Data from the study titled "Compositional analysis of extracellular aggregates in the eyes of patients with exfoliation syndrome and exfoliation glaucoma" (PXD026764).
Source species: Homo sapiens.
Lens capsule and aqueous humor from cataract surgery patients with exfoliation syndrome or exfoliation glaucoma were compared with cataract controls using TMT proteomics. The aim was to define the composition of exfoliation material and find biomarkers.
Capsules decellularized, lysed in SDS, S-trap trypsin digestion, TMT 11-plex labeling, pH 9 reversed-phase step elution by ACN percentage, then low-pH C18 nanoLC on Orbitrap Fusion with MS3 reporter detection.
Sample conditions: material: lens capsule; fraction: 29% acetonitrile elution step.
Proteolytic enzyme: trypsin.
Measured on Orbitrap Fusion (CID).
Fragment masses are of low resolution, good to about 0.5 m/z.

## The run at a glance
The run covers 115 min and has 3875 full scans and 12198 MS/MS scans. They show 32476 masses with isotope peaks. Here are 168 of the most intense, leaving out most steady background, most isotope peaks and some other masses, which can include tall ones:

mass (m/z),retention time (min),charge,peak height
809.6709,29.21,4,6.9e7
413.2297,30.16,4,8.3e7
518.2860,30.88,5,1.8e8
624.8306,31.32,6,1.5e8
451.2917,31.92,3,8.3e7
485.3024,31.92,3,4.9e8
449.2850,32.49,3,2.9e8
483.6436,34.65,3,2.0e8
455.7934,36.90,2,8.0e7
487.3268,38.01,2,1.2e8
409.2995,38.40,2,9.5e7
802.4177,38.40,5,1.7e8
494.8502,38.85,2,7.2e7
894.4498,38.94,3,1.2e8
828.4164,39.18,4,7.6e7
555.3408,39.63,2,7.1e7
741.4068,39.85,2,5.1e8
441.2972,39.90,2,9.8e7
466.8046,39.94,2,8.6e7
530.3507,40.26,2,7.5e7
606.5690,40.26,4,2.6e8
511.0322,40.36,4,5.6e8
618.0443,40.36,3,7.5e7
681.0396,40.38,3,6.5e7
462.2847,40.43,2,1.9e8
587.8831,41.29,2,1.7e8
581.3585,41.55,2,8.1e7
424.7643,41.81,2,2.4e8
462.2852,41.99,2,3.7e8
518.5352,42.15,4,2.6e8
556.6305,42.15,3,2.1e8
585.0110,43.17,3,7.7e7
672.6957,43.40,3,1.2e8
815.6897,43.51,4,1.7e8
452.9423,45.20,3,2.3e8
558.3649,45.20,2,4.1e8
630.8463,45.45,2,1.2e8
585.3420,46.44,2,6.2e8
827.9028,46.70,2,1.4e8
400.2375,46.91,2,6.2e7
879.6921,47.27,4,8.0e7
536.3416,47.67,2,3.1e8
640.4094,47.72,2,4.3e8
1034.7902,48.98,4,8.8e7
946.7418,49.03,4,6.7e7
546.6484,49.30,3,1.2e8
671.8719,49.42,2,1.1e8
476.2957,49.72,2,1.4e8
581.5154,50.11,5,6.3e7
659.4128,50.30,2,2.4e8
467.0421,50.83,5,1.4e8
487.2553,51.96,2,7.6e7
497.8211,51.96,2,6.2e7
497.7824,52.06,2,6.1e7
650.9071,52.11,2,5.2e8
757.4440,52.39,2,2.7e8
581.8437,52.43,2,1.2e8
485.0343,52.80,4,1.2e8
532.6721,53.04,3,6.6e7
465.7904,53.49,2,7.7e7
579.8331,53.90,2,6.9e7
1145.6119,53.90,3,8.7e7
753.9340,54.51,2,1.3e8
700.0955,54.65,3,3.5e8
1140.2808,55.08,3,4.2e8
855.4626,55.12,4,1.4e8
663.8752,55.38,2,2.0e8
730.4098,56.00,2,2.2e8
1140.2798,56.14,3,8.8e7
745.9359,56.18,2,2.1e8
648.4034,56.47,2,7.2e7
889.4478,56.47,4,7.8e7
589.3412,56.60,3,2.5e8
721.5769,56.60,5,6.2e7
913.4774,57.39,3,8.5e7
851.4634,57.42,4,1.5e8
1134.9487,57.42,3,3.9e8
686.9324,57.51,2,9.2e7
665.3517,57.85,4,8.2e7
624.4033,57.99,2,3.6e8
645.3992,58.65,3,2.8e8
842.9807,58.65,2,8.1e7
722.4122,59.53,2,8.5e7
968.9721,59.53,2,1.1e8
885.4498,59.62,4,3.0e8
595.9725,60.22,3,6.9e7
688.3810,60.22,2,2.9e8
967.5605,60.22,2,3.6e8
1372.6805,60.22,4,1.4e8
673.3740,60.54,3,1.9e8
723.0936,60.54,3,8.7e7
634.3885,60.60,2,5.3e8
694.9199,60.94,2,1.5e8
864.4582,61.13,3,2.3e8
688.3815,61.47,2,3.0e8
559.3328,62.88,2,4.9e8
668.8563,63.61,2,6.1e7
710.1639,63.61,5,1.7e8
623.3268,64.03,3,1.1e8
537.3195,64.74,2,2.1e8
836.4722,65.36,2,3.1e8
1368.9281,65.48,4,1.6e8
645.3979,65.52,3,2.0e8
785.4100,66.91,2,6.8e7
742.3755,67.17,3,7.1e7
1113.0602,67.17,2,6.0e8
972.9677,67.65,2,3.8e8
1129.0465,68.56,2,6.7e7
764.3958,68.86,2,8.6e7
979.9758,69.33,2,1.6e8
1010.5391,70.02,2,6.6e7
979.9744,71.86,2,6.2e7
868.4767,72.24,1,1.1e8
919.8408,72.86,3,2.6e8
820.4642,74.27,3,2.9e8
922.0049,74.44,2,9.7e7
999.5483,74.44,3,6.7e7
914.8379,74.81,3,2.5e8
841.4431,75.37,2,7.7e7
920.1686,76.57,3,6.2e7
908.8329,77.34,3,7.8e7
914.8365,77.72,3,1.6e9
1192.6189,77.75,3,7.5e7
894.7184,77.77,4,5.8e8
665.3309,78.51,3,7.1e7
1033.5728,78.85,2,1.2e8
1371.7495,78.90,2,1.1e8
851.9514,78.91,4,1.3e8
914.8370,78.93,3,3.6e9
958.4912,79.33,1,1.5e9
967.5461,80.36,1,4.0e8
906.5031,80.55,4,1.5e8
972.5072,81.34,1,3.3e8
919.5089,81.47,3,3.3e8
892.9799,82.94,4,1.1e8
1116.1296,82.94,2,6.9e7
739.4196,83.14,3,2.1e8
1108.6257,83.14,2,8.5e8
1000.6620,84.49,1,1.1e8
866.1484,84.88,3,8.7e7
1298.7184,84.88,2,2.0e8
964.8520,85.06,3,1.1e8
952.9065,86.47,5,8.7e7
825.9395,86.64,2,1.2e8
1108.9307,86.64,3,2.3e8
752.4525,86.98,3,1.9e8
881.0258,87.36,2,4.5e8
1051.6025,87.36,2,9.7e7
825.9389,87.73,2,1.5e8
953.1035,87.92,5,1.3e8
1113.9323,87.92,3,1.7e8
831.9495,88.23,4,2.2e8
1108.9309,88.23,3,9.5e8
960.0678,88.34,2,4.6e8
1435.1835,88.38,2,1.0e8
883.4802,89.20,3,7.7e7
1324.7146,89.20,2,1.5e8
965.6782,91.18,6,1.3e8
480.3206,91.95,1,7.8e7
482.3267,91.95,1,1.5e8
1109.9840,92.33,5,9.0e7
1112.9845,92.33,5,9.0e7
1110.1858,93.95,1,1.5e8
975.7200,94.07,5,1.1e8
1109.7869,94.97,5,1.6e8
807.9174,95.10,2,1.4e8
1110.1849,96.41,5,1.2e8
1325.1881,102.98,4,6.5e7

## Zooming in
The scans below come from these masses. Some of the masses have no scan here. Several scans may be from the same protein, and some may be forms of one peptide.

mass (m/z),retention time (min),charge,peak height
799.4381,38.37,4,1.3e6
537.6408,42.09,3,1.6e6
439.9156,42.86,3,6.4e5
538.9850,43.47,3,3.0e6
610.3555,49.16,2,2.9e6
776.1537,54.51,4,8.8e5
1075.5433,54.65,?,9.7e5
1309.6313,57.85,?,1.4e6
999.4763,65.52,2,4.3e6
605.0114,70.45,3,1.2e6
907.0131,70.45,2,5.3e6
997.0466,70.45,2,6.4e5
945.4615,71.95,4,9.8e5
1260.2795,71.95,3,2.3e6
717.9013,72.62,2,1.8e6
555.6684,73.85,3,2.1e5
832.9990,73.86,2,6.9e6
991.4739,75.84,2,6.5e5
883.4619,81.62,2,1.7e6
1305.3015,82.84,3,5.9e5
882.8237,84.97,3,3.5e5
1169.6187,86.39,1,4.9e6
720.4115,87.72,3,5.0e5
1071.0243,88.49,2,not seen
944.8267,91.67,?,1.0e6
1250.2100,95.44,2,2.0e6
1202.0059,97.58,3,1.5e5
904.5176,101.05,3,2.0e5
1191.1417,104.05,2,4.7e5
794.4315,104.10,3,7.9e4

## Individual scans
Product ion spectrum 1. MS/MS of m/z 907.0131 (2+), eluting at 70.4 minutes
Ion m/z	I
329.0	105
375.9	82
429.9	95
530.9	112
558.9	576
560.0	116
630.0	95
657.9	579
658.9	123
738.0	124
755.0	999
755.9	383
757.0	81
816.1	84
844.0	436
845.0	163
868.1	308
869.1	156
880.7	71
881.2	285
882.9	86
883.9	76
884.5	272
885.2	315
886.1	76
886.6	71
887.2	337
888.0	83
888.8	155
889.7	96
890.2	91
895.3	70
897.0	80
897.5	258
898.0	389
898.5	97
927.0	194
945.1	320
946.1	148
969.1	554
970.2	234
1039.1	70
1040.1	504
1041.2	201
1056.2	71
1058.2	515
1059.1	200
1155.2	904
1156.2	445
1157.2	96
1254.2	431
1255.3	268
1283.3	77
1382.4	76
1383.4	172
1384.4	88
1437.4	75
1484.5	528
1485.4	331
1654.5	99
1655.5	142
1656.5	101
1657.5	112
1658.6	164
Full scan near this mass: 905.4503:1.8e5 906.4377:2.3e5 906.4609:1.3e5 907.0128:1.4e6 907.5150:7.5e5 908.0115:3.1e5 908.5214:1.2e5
Best hit: [TMT6plex]-VTEVWTLPQVAGQR, probability 99%
Explained peaks:
755.0,y7
1155.2,y10
657.9,y6
558.9,b3
969.1,y9
1484.5,y13
1058.2,b7
1040.1,b7-18
1156.2,y10 iso1
844.0,b5
1254.2,y11
898.0,prec-18^2+
755.9,y7 iso1
1485.4,y13 iso1
945.1,b6
868.1,y8
1255.3,y11 iso1
970.2,y9 iso1
1041.2,b7-18 iso1
1059.1,b7 iso1
927.0,b6-18
1383.4,y12
845.0,b5 iso1
869.1,y8 iso1
946.1,b6 iso1
738.0,y7-17
658.9,y6 iso1
560.0,b3 iso1
530.9,a3
329.0,b1
630.0,a4
429.9,b2
1384.4,y12 iso1
816.1,a5
1283.3,b9
1382.4,b10

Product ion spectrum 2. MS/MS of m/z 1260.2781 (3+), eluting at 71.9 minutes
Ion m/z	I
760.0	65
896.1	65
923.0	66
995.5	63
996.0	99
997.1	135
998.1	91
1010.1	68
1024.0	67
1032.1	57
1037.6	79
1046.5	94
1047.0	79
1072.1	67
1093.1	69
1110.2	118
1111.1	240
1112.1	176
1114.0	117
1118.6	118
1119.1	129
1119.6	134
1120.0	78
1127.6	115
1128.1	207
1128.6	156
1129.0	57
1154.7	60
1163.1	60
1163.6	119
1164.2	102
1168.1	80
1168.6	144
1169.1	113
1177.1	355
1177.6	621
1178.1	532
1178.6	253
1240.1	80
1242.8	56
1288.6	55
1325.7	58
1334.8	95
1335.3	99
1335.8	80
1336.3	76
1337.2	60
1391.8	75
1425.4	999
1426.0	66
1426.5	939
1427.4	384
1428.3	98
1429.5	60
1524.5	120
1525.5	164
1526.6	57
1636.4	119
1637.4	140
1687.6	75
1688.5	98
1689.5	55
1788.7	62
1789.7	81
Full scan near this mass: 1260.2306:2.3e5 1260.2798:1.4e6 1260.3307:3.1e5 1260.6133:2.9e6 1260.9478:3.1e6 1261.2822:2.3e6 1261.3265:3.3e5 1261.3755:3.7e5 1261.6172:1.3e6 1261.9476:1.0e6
Best hit: [TMT6plex]-AGC[Carbamidomethyl]LEYSTPQGQDC[Carbamidomethyl]GHTYVPAFITTSAFNK[TMT6plex], probability 90%
Explained peaks:
1425.4,y11
1177.6,b19^2+
1111.1,b8
1128.1,b18^2+
1112.1,b8 iso1
1168.6,b19-17^2+ or b19-18^2+
1637.4,b13 iso1
997.1,y7
1524.5,y12
1636.4,b13
1110.2,y8
1118.6,b18-18^2+
1335.3,b22^2+
996.0,b16^2+
1046.5,b17^2+
998.1,y7 iso1
1789.7,y14 iso1
1687.6,y13
1010.1,b7
923.0,b6
896.1,y6
760.0,b5
1788.7,y14

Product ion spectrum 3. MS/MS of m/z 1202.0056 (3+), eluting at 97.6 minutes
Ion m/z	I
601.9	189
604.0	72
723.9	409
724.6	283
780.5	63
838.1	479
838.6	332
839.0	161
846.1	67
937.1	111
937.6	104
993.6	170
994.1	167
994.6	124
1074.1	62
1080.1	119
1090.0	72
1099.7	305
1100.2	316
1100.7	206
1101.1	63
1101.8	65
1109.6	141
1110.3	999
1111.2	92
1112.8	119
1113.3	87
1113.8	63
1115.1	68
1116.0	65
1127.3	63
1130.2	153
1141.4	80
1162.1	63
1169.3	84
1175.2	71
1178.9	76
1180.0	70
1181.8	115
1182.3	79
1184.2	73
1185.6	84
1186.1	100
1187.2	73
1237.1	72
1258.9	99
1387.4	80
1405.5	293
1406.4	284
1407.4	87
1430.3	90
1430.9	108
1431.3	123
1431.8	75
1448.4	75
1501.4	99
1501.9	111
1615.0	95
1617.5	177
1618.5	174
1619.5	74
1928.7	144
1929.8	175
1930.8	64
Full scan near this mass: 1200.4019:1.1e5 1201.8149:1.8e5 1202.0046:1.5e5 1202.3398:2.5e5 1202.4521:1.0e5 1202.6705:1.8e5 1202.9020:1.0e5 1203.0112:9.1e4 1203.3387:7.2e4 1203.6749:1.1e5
Best hit: unidentified

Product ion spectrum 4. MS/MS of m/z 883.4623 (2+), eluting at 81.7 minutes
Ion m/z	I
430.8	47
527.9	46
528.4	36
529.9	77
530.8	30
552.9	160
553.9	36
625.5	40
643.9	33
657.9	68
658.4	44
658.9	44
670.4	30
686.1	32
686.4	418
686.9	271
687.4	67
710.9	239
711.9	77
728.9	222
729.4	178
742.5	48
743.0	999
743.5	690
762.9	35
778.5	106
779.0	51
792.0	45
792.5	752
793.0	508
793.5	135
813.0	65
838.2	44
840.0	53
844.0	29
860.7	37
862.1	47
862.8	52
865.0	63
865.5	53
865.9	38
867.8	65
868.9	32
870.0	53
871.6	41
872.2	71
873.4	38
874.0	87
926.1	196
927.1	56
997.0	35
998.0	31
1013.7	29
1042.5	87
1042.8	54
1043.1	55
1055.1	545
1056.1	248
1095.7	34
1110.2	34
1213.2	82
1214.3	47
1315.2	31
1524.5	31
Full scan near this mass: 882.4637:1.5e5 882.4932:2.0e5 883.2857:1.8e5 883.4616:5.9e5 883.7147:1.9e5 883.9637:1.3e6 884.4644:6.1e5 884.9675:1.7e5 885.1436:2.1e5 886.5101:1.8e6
Best hit: [TMT6plex]-WHPYLEPYGLVY, probability 99%
Explained peaks:
743.0,b10^2+
792.5,b11^2+
1055.1,b6
686.4,b9^2+
1056.1,b6 iso1
710.9,y6
926.1,b5
552.9,b2
874.0,prec-18^2+
1213.2,y10
711.9,y6 iso1
813.0,b4
927.1,b5 iso1
840.0,y7
1214.3,y10 iso1
553.9,b2 iso1
1315.2,b8

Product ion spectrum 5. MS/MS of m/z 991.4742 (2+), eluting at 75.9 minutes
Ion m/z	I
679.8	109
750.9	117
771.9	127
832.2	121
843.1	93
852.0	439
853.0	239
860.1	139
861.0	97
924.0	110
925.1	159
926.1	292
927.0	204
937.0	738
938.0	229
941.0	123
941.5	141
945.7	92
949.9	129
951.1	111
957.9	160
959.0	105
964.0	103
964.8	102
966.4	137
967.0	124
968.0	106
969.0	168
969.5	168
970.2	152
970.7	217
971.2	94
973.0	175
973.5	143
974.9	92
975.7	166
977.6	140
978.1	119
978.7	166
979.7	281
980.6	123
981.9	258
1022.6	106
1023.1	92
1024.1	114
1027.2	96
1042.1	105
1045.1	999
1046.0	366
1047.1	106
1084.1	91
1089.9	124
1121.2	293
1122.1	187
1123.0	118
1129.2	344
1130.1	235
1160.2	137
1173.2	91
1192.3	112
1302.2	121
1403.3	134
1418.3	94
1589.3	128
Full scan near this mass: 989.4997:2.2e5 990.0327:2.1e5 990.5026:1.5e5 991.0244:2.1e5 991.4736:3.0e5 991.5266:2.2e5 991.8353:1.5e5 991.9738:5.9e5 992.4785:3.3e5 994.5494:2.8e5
Best hit: [TMT6plex]-YWTAAN[Deamidated]SWGPAWGER, probability 98%
Explained peaks: none

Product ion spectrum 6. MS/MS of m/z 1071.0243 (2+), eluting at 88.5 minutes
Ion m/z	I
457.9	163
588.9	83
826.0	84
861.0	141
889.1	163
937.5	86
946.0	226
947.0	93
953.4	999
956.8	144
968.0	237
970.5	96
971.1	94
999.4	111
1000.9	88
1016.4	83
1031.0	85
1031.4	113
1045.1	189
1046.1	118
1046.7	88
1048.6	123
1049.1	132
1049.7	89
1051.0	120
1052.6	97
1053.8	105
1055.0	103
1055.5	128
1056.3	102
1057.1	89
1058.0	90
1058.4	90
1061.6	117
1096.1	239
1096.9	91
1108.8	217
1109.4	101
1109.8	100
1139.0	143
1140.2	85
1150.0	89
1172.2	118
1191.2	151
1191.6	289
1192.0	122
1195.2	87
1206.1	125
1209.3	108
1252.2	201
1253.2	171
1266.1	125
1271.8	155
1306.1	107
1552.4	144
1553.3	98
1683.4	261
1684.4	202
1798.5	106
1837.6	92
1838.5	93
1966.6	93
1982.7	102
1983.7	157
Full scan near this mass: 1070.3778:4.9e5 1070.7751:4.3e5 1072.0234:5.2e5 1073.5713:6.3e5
Best hit: [TMT6plex]-LDMGGWGVGGFGTMLEER, probability 90%
Explained peaks:
1683.4,y16
1096.1,y10
946.0,b7
1684.4,y16 iso1
1252.2,y12
1045.1,b8
1253.2,y12 iso1
457.9,b2
889.1,b6
1552.4,y15
1046.1,b8 iso1
1061.6,prec-18^2+
1798.5,y17
1553.3,y15 iso1
1966.6,b17
947.0,b7 iso1
1838.5,b16 iso1
1837.6,b16
1096.9,y10 iso1
1195.2,y11
588.9,b3

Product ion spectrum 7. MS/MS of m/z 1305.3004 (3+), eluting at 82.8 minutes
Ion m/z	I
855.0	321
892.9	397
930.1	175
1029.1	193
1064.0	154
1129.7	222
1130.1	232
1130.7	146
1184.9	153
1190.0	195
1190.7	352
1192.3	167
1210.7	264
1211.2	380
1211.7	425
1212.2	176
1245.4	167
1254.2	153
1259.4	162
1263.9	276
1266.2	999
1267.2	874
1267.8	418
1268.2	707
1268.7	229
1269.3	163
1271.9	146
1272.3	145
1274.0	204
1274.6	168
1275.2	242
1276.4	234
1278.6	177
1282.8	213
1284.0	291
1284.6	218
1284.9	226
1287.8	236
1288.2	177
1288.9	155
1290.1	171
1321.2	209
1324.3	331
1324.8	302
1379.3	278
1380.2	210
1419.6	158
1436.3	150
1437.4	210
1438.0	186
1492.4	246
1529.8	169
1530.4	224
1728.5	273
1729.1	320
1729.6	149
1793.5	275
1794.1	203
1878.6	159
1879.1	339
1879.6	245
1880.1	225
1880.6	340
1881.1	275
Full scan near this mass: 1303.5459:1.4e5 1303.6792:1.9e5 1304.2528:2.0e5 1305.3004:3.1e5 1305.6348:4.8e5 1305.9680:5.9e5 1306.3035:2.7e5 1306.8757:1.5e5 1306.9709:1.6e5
Best hit: [TMT6plex]-VEGGTWAVYERPNFAGYMYILPQGEYPEYQR selected as M+1, probability 40% or [TMT6plex]-VEGGTWAVYERPN[Deamidated]FAGYMYILPQGEYPEYQR, probability 5%
The 1 Da shift has two readings: isotope or deamidation.
Explained peaks, taking the likeliest candidate:
1266.2,y10
1267.2,y10 iso1
1267.8,b20^2+
1211.2,b19^2+
1324.3,b21^2+
855.0,y6
1379.3,y11
1728.5,y29^2+
1492.4,y12
1129.7,b18^2+
1380.2,y11 iso1
1321.2,b10
1029.1,b8
930.1,b7
1529.8,b25^2+
1192.3,b9
1064.0,b17^2+
1436.3,b23^2+

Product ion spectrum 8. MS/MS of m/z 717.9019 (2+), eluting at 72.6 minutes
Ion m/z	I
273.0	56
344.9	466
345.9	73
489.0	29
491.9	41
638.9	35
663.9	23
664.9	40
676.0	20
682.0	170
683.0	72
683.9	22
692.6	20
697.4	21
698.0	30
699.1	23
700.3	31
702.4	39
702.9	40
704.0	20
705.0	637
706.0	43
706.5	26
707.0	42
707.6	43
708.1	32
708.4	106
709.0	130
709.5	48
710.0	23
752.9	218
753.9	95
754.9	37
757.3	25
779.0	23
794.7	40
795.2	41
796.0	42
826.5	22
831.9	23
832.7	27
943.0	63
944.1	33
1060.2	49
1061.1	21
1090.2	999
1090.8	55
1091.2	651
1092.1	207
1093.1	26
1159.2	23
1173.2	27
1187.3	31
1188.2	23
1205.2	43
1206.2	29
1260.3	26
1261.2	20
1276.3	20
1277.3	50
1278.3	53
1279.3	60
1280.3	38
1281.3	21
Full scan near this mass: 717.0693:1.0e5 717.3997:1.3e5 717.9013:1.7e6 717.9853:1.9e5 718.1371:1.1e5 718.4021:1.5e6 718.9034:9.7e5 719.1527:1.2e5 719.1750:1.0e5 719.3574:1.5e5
Best hit: [TMT6plex]-N[Deamidated]FFNPPIISR, probability 95%
Explained peaks:
1090.2,y9
344.9,b1
752.9,b4
682.0,y6
708.4,prec-18^2+
753.9,b4 iso1
683.0,y6 iso1
943.0,y8
1060.2,b7
796.0,y7
491.9,b2
664.9,y6-17
638.9,b3
944.1,y8 iso1
1173.2,b8
1260.3,b9
831.9,b5-18
779.0,y7-17
1061.1,b7 iso1
1261.2,b9 iso1

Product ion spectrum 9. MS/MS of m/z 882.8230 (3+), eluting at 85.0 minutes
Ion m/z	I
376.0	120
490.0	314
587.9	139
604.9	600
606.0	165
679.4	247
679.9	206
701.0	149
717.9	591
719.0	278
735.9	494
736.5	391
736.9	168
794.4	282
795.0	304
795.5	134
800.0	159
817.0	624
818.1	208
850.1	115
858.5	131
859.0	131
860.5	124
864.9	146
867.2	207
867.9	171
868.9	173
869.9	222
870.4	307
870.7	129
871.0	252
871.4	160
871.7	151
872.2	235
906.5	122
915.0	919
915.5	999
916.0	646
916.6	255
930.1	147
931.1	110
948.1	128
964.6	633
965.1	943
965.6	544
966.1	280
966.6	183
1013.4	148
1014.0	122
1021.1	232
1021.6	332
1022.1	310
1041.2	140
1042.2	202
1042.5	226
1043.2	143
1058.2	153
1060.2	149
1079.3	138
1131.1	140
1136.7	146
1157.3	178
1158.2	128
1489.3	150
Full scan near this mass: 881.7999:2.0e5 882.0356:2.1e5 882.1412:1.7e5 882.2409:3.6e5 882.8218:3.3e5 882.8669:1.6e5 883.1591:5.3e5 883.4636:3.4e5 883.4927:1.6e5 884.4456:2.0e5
Best hit: [TMT6plex]-GALMDSQQASGTIVQIVIN[Deamidated]NK[TMT6plex], probability 80% or [TMT6plex]-GALMDSQQASGTIVQIVINN[Deamidated]K[TMT6plex], probability 15%
The site of the modification is ambiguous.
Explained peaks, taking the likeliest candidate:
915.5,b16^2+
964.6,b17^2+
817.0,y5
604.9,y3
717.9,y4
735.9,b13-18^2+
1021.6,b18^2+
490.0,y2
795.0,b14^2+
719.0,y4 iso1
818.1,y5 iso1
1042.2,b8-18
1157.3,y8
606.0,y3 iso1
1058.2,y7
1489.3,b13
1060.2,b8
701.0,y4-17
930.1,y6
1041.2,y7-17
1131.1,b9
587.9,y3-17
1079.3,y18-18^2+ or b19^2+
859.0,b15^2+
1158.2,y8 iso1
376.0,y1
931.1,y6 iso1

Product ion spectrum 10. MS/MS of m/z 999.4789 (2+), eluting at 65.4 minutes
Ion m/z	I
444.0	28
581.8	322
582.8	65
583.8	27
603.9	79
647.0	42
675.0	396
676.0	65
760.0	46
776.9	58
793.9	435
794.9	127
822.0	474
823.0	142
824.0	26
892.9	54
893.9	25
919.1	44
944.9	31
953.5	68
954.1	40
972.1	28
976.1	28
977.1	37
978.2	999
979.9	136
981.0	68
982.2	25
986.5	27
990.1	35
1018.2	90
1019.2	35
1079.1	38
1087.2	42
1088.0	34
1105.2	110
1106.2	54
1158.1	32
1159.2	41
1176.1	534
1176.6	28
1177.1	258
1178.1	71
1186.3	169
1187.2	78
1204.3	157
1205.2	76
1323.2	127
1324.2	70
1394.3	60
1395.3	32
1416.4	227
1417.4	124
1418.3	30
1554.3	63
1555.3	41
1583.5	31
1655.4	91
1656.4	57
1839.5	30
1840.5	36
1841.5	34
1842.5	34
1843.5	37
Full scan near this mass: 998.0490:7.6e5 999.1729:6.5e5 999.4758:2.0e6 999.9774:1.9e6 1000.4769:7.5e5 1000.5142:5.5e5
Best hit: [TMT6plex]-LTC[Carbamidomethyl]AFPVSVPDSC[Carbamidomethyl]C[Carbamidomethyl]R, probability 99%
Explained peaks:
1176.1,y10
822.0,b5
793.9,y6
675.0,b4
581.8,y4
1416.4,b11
1186.3,b9-18
1204.3,b9
823.0,b5 iso1
979.9,y8
1323.2,y11
794.9,y6 iso1
1417.4,b11 iso1
1105.2,b8
1655.4,y14
1018.2,b7
603.9,b3
1187.2,b9-18 iso1
1205.2,b9 iso1
1324.2,y11 iso1
981.0,y8 iso1
676.0,b4 iso1
582.8,y4 iso1
1554.3,y13
1394.3,y12
776.9,y6-17
1656.4,y14 iso1
892.9,y7
1106.2,b8 iso1
919.1,b6
1087.2,b8-18
647.0,a4
1159.2,y10-17
1555.3,y13 iso1
1079.1,y9
1019.2,b7 iso1
1088.0,b8-18 iso1
1395.3,y12 iso1
1158.1,y10-18
444.0,b2
893.9,y7 iso1

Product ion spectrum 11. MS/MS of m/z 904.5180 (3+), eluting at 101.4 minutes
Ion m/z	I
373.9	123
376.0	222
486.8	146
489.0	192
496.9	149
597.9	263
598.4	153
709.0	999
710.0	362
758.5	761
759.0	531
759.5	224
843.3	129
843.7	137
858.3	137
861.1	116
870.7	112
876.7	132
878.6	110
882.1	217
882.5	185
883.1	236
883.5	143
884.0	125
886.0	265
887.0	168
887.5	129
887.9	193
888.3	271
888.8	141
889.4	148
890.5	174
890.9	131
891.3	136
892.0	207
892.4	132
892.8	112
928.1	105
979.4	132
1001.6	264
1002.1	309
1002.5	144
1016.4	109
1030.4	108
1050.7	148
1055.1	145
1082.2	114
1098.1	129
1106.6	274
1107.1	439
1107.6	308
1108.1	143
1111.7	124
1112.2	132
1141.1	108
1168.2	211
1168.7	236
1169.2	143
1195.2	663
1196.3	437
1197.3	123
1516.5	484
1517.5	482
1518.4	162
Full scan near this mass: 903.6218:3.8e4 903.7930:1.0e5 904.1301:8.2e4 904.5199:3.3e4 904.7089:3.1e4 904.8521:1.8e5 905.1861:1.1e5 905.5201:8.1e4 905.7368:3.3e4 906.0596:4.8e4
Best hit: [TMT6plex]-IPGIVPM[Oxidation]Q[Deamidated]IPSPEVFEELIK[TMT6plex], probability 20% or [TMT6plex]-IPGIVP[Oxidation]MQ[Deamidated]IPSPEVFEELIK[TMT6plex], probability 10%
The site of the modification is ambiguous.
Explained peaks, taking the likeliest candidate:
709.0,b5
758.5,y11^2+
1195.2,b9
1516.5,y11
1517.5,y11 iso1
1196.3,b9 iso1
1002.1,y15^2+
1107.6,y17^2+
1168.7,b19^2+
376.0,y1
489.0,y2
496.9,b3
843.7,b14-18^2+
1112.2,b18^2+
1082.2,b8

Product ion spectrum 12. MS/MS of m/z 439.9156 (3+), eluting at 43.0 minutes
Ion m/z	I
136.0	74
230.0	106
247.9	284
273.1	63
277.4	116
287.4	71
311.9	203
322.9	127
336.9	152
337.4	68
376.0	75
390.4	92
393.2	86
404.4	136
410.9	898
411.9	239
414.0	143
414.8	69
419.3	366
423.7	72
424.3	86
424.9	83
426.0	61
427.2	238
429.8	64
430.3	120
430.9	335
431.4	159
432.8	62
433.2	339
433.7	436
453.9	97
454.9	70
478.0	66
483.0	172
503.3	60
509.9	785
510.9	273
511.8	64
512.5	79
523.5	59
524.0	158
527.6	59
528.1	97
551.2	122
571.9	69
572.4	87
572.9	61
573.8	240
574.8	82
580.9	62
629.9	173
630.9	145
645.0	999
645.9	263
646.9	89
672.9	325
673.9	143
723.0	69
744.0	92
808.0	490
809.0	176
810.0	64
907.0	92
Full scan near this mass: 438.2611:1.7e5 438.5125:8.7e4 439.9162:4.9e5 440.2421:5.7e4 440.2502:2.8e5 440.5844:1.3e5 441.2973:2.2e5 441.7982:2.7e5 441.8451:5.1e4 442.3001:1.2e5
Best hit: [TMT6plex]-ALC[Carbamidomethyl]AYVVHR, probability 99%
Explained peaks:
645.0,b4
410.9,y3
509.9,y4
808.0,b5
433.7,prec-18^3+
672.9,y5
510.9,y4 iso1
645.9,b4 iso1
573.8,b3
411.9,y3 iso1
311.9,y2
809.0,b5 iso1
336.9,y5^2+
414.0,b2
673.9,y5 iso1
404.4,b5^2+
322.9,b4^2+
453.9,b6^2+
744.0,y6
907.0,b6
572.4,b8^2+
574.8,b3 iso1

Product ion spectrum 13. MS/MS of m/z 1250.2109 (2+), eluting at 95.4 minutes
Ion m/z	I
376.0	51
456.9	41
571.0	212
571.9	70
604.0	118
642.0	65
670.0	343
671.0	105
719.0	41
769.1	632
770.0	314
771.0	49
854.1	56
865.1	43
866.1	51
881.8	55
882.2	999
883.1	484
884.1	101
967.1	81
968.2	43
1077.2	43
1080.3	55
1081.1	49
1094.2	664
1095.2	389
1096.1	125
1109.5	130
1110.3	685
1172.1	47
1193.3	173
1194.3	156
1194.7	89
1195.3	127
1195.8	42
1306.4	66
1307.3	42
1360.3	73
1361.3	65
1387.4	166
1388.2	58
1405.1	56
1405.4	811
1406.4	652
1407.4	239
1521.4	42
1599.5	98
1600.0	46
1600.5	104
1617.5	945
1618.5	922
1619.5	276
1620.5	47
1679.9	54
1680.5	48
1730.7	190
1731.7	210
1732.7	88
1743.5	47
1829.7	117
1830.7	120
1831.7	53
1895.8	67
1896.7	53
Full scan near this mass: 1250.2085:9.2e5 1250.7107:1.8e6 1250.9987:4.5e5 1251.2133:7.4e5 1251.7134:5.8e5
Best hit: [TMT6plex]-NLNVVIPDPDILTFDLDK[TMT6plex], probability 99%
Explained peaks:
882.2,b6
1617.5,y12
1618.5,y12 iso1
1405.4,y10
1094.2,b8
1406.4,y10 iso1
769.1,b5
883.1,b6 iso1
1095.2,b8 iso1
670.0,b4
770.0,b5 iso1
571.0,b3
1731.7,y13 iso1
1730.7,y13
1193.3,y8
1387.4,y10-18
1194.3,y8 iso1
1830.7,y14 iso1
604.0,y3
1829.7,y14
671.0,b4 iso1
1600.5,y12-17
1599.5,y12-18
967.1,y6
571.9,b3 iso1
1895.8,b15
1306.4,b10
642.0,a4
1388.2,y10-18 iso1
854.1,a6
1080.3,y7
1896.7,b15 iso1
866.1,y5
376.0,y1
968.2,y6 iso1
865.1,b6-17
1077.2,b8-17
1307.3,b10 iso1
456.9,b2
719.0,y4

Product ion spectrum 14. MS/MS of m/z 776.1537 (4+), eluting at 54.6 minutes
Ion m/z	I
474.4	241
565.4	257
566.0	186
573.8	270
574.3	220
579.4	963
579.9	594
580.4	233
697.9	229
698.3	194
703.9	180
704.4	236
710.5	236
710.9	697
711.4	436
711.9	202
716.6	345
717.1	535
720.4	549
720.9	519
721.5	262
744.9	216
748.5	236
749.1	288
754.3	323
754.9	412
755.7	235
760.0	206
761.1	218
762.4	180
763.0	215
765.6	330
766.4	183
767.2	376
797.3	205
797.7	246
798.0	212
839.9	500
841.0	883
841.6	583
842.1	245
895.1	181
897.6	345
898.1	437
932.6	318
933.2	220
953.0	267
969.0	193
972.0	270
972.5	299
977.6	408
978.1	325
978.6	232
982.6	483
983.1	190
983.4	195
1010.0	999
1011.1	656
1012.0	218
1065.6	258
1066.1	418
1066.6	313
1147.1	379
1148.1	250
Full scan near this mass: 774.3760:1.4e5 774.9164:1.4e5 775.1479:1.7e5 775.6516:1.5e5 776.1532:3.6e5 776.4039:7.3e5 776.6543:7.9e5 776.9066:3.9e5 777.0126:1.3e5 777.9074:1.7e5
Best hit: [TMT6plex]-SNC[Carbamidomethyl]K[TMT6plex]PIPANLQLC[Carbamidomethyl]HGIEYQNMR, probability 99%
Explained peaks:
1010.0,y8
579.4,b6^2+
841.0,b11^2+
710.9,y5
1011.1,y8 iso1
839.9,y6
898.1,b12^2+
977.6,b13^2+
1147.1,y9
932.6,b20^3+
972.5,y16^2+
573.8,b3-17 or y9^2+
953.0,y7
1148.1,y9 iso1
797.7,b17^3+
710.5,y11^2+
697.9,b14^3+

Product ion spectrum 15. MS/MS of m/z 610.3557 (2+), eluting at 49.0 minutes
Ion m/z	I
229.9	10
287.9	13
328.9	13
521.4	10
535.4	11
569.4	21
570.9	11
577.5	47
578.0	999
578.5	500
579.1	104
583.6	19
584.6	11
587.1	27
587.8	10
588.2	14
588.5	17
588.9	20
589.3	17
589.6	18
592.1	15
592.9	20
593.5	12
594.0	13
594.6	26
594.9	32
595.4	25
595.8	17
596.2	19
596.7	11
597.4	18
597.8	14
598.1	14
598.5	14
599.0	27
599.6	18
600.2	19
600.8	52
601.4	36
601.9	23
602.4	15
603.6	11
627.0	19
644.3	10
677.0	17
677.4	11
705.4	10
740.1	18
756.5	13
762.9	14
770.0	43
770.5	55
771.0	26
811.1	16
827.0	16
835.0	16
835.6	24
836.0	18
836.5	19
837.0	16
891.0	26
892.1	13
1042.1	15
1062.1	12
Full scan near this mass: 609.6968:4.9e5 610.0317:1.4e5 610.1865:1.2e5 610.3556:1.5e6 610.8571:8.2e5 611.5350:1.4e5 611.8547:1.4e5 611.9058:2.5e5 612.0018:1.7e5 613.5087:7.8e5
Best hit: unassigned

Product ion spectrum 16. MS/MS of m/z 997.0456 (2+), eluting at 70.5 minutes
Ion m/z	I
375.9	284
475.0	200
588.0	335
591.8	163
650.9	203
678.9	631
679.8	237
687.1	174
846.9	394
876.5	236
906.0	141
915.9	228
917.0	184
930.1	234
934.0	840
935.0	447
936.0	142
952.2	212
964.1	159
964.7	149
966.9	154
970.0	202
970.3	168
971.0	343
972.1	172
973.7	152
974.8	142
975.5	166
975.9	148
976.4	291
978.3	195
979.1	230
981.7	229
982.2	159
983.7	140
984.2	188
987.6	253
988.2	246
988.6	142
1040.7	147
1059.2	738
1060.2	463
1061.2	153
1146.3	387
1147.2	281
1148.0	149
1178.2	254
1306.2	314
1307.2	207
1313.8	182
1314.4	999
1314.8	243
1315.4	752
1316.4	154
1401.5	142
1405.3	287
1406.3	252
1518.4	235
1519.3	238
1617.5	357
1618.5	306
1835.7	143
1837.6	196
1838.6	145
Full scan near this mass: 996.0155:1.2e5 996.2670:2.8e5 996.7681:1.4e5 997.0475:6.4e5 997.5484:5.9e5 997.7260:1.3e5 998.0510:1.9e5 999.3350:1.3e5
Best hit: [TMT6plex]-DC[Carbamidomethyl]SSPASPFQVLVK[TMT6plex], probability 99%
Explained peaks:
1314.4,y10
934.0,b7
1059.2,y7
678.9,b4
1060.2,y7 iso1
935.0,b7 iso1
846.9,b6
1146.3,y8
1617.5,b13
588.0,y3
1306.2,b10
1618.5,b13 iso1
1405.3,b11
375.9,y1
1147.2,y8 iso1
1178.2,b9
987.6,prec-18^2+
1406.3,b11 iso1
1519.3,b12 iso1
679.8,b4 iso1
1518.4,b12
915.9,b7-18
1307.2,b10 iso1
650.9,a4
475.0,y2
687.1,y4
591.8,b3
1401.5,y11

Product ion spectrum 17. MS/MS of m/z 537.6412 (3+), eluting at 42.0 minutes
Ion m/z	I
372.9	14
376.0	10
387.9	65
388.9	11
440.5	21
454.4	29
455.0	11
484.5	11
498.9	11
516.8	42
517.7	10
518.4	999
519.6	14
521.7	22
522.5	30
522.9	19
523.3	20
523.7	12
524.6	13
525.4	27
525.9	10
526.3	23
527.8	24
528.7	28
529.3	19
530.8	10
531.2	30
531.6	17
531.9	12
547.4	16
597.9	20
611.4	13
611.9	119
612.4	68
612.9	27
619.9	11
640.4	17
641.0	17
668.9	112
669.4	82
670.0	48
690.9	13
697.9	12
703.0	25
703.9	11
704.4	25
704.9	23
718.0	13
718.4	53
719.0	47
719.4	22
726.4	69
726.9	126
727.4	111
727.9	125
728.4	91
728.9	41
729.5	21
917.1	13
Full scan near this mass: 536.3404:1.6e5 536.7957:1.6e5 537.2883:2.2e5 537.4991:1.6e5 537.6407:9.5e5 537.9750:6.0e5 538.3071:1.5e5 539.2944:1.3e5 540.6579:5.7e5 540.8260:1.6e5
Best hit: [TMT6plex]-K[TMT6plex]GTYWEGGVR, probability 99%
Explained peaks:
611.9,b6^2+
668.9,b8^2+
387.9,y4
703.0,y6
703.9,y6 iso1
388.9,y4 iso1

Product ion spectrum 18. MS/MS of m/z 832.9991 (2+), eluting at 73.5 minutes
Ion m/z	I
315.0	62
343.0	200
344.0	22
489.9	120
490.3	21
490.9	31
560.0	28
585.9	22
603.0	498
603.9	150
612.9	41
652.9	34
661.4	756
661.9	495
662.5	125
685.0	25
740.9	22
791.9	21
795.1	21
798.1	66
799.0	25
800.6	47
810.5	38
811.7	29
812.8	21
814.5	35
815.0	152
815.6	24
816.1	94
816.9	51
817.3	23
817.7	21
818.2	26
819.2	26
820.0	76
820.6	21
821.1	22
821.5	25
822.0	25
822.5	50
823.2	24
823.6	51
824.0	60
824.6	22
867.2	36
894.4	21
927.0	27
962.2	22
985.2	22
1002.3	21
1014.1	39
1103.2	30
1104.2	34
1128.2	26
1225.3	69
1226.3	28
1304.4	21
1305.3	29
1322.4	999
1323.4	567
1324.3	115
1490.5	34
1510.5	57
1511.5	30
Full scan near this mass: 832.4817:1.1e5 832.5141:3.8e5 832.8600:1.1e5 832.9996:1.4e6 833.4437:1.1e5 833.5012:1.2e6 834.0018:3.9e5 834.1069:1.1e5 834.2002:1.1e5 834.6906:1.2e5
Best hit: [TMT6plex]-LPPNSELVQAVLR, probability 90%
Explained peaks:
1322.4,y12
661.4,y12^2+
1323.4,y12 iso1
343.0,b1
1225.3,y11
798.1,y7
315.0,a1
1014.1,y9
867.2,b6
1490.5,b12
1305.3,y12-17
1226.3,y11 iso1
1128.2,y10
799.0,y7 iso1
685.0,y6
962.2,b7-18
585.9,y5
1304.4,y12-18

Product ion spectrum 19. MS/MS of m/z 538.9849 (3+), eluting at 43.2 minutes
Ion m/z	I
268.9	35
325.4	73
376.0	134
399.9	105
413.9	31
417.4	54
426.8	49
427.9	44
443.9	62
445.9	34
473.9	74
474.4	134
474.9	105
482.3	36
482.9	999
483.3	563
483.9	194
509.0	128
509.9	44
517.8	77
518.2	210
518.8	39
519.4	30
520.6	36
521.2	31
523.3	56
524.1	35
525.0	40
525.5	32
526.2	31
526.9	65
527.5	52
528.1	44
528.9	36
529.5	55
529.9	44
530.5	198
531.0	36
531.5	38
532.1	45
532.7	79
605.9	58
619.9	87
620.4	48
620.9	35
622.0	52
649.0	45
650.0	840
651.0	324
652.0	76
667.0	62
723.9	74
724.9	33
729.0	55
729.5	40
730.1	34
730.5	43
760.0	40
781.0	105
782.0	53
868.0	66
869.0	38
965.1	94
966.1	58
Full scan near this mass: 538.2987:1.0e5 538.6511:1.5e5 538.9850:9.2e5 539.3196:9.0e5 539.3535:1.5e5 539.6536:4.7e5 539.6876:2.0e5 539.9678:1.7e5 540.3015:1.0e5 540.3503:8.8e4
Best hit: [TMT6plex]-AVHLPSGGQYK[TMT6plex], probability 95%
Explained peaks:
482.9,y7^2+
650.0,b4
651.0,b4 iso1
530.5,y8-18^2+ or b9-17^2+
376.0,y1
509.0,a3
474.9,b8^2+
781.0,y5
399.9,b2
965.1,y7
619.9,b10^2+
723.9,y4
868.0,y6
667.0,y3
966.1,y7 iso1
782.0,y5 iso1
869.0,y6 iso1
724.9,y4 iso1

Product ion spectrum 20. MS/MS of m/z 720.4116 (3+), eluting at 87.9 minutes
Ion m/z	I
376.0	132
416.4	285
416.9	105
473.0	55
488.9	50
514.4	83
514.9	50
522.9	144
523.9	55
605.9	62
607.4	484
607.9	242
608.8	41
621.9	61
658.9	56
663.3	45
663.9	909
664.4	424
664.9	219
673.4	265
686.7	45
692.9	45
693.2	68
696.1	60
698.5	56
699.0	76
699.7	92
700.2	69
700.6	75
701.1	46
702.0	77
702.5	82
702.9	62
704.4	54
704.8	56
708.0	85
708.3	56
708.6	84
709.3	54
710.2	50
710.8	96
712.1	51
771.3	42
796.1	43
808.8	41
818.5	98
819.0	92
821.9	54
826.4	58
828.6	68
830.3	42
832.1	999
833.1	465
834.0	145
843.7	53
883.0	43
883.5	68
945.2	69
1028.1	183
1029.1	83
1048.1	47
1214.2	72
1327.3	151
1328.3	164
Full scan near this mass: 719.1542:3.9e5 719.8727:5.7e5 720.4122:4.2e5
Best hit: [TMT6plex]-EVLEQ[Deamidated]AGAWIPLVM[Oxidation]K[TMT6plex], probability 90%
Explained peaks:
832.1,y5
663.9,b10^2+
607.4,b9^2+
833.1,y5 iso1
416.4,y5^2+
1028.1,b8
1327.3,b10
522.9,y2
376.0,y1
818.5,b13^2+
1029.1,b8 iso1
514.4,b8^2+
1214.2,b9
945.2,y6
523.9,y2 iso1

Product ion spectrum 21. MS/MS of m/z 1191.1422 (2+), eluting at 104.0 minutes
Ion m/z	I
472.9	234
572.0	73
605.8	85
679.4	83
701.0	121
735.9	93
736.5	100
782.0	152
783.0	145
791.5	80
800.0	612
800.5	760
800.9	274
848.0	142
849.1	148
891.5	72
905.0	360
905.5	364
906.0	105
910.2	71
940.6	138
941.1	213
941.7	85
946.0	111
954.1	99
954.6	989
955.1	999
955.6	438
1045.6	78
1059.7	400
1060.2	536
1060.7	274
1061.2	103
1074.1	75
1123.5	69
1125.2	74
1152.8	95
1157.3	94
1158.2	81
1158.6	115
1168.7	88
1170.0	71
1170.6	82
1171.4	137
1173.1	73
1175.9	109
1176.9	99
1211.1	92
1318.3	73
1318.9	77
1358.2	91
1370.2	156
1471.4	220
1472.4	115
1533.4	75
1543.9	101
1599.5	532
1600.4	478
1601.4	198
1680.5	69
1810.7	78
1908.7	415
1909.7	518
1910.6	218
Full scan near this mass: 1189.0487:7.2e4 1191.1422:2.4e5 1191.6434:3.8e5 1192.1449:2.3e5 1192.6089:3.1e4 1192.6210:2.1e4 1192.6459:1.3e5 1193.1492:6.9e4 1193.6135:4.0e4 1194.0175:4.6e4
Best hit: [TMT6plex]-QDVEFPEHFLQPLVPLPF, probability 98%
Explained peaks:
954.6,y16^2+ or b14^2+
800.0,b11^2+
1599.5,b11
1909.7,y16 iso1
1600.4,b11 iso1
1908.7,y16
1059.7,b16^2+
905.0,y15^2+ or b13^2+
472.9,b2 or y4
1471.4,b10
782.0,y7
848.0,b5
701.0,b4
1472.4,b10 iso1
1358.2,b9
1533.4,y13
1074.1,b7
910.2,y8
1680.5,y14

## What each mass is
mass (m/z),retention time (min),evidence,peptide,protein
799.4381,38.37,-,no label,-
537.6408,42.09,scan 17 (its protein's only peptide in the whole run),[TMT6plex]-K[TMT6plex]GTYWEGGVR,ARSI (rests on one peptide)
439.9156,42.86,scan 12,[TMT6plex]-ALC[Carbamidomethyl]AYVVHR,EMILIN3
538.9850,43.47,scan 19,[TMT6plex]-AVHLPSGGQYK[TMT6plex],CRYGS
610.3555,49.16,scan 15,no label,-
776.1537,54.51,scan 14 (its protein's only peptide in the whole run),[TMT6plex]-SNC[Carbamidomethyl]K[TMT6plex]PIPANLQLC[Carbamidomethyl]HGIEYQNMR,SFRP2 (rests on one peptide)
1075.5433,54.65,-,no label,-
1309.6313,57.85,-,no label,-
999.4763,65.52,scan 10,[TMT6plex]-LTC[Carbamidomethyl]AFPVSVPDSC[Carbamidomethyl]C[Carbamidomethyl]R,CHRDL1
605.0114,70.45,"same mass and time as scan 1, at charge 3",[TMT6plex]-VTEVWTLPQVAGQR,RBP3
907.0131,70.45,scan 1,[TMT6plex]-VTEVWTLPQVAGQR,RBP3
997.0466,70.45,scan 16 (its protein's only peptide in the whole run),[TMT6plex]-DC[Carbamidomethyl]SSPASPFQVLVK[TMT6plex],BMPER (rests on one peptide)
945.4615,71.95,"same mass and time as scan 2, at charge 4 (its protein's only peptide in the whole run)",[TMT6plex]-AGC[Carbamidomethyl]LEYSTPQGQDC[Carbamidomethyl]GHTYVPAFITTSAFNK[TMT6plex],SBSPON (rests on one peptide)
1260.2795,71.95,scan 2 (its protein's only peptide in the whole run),[TMT6plex]-AGC[Carbamidomethyl]LEYSTPQGQDC[Carbamidomethyl]GHTYVPAFITTSAFNK[TMT6plex],SBSPON (rests on one peptide)
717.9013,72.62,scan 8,[TMT6plex]-N[Deamidated]FFNPPIISR,F5
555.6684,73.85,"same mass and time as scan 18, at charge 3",[TMT6plex]-LPPNSELVQAVLR,LEFTY2 (or a close relative)
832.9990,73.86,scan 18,[TMT6plex]-LPPNSELVQAVLR,LEFTY2 (or a close relative)
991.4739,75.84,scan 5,[TMT6plex]-YWTAAN[Deamidated]SWGPAWGER,TINAGL1
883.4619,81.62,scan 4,[TMT6plex]-WHPYLEPYGLVY,CHRDL1
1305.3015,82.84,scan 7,[TMT6plex]-VEGGTWAVYERPNFAGYMYILPQGEYPEYQR selected as M+1 (only a guess),"CRYGS, if the peptide is right"
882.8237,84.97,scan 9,[TMT6plex]-GALMDSQQASGTIVQIVIN[Deamidated]NK[TMT6plex] (site uncertain),CHRDL1
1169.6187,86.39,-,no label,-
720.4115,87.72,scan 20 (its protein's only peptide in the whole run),[TMT6plex]-EVLEQ[Deamidated]AGAWIPLVM[Oxidation]K[TMT6plex],SFRP2 (rests on one peptide)
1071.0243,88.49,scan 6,[TMT6plex]-LDMGGWGVGGFGTMLEER,EMILIN3
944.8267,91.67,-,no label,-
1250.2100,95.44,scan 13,[TMT6plex]-NLNVVIPDPDILTFDLDK[TMT6plex],PPM1L
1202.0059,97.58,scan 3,no label,-
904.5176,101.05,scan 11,[TMT6plex]-IPGIVPM[Oxidation]Q[Deamidated]IPSPEVFEELIK[TMT6plex] (only a guess),"RBP3, if the peptide is right"
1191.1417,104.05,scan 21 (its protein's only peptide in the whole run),[TMT6plex]-QDVEFPEHFLQPLVPLPF,FKRP (rests on one peptide)
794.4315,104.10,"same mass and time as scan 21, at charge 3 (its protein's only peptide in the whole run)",[TMT6plex]-QDVEFPEHFLQPLVPLPF,FKRP (rests on one peptide)

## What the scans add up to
- Scans 4, 9 and 10: 3 peptides of Chordin-like protein 1 (CHRDL1, Q9BU40). These scans cover residues 50-61, 162-176 and 233-253 of its 456 residues.
- Scans 6 and 12: 2 peptides of EMILIN-3 (EMILIN3, Q9NT22). These scans cover residues 57-65 and 456-473 of its 766 residues.
- Scans 14 and 20: 2 peptides of Secreted frizzled-related protein 2 (SFRP2, Q96HF1). These scans cover residues 38-59 and 71-85 of its 295 residues.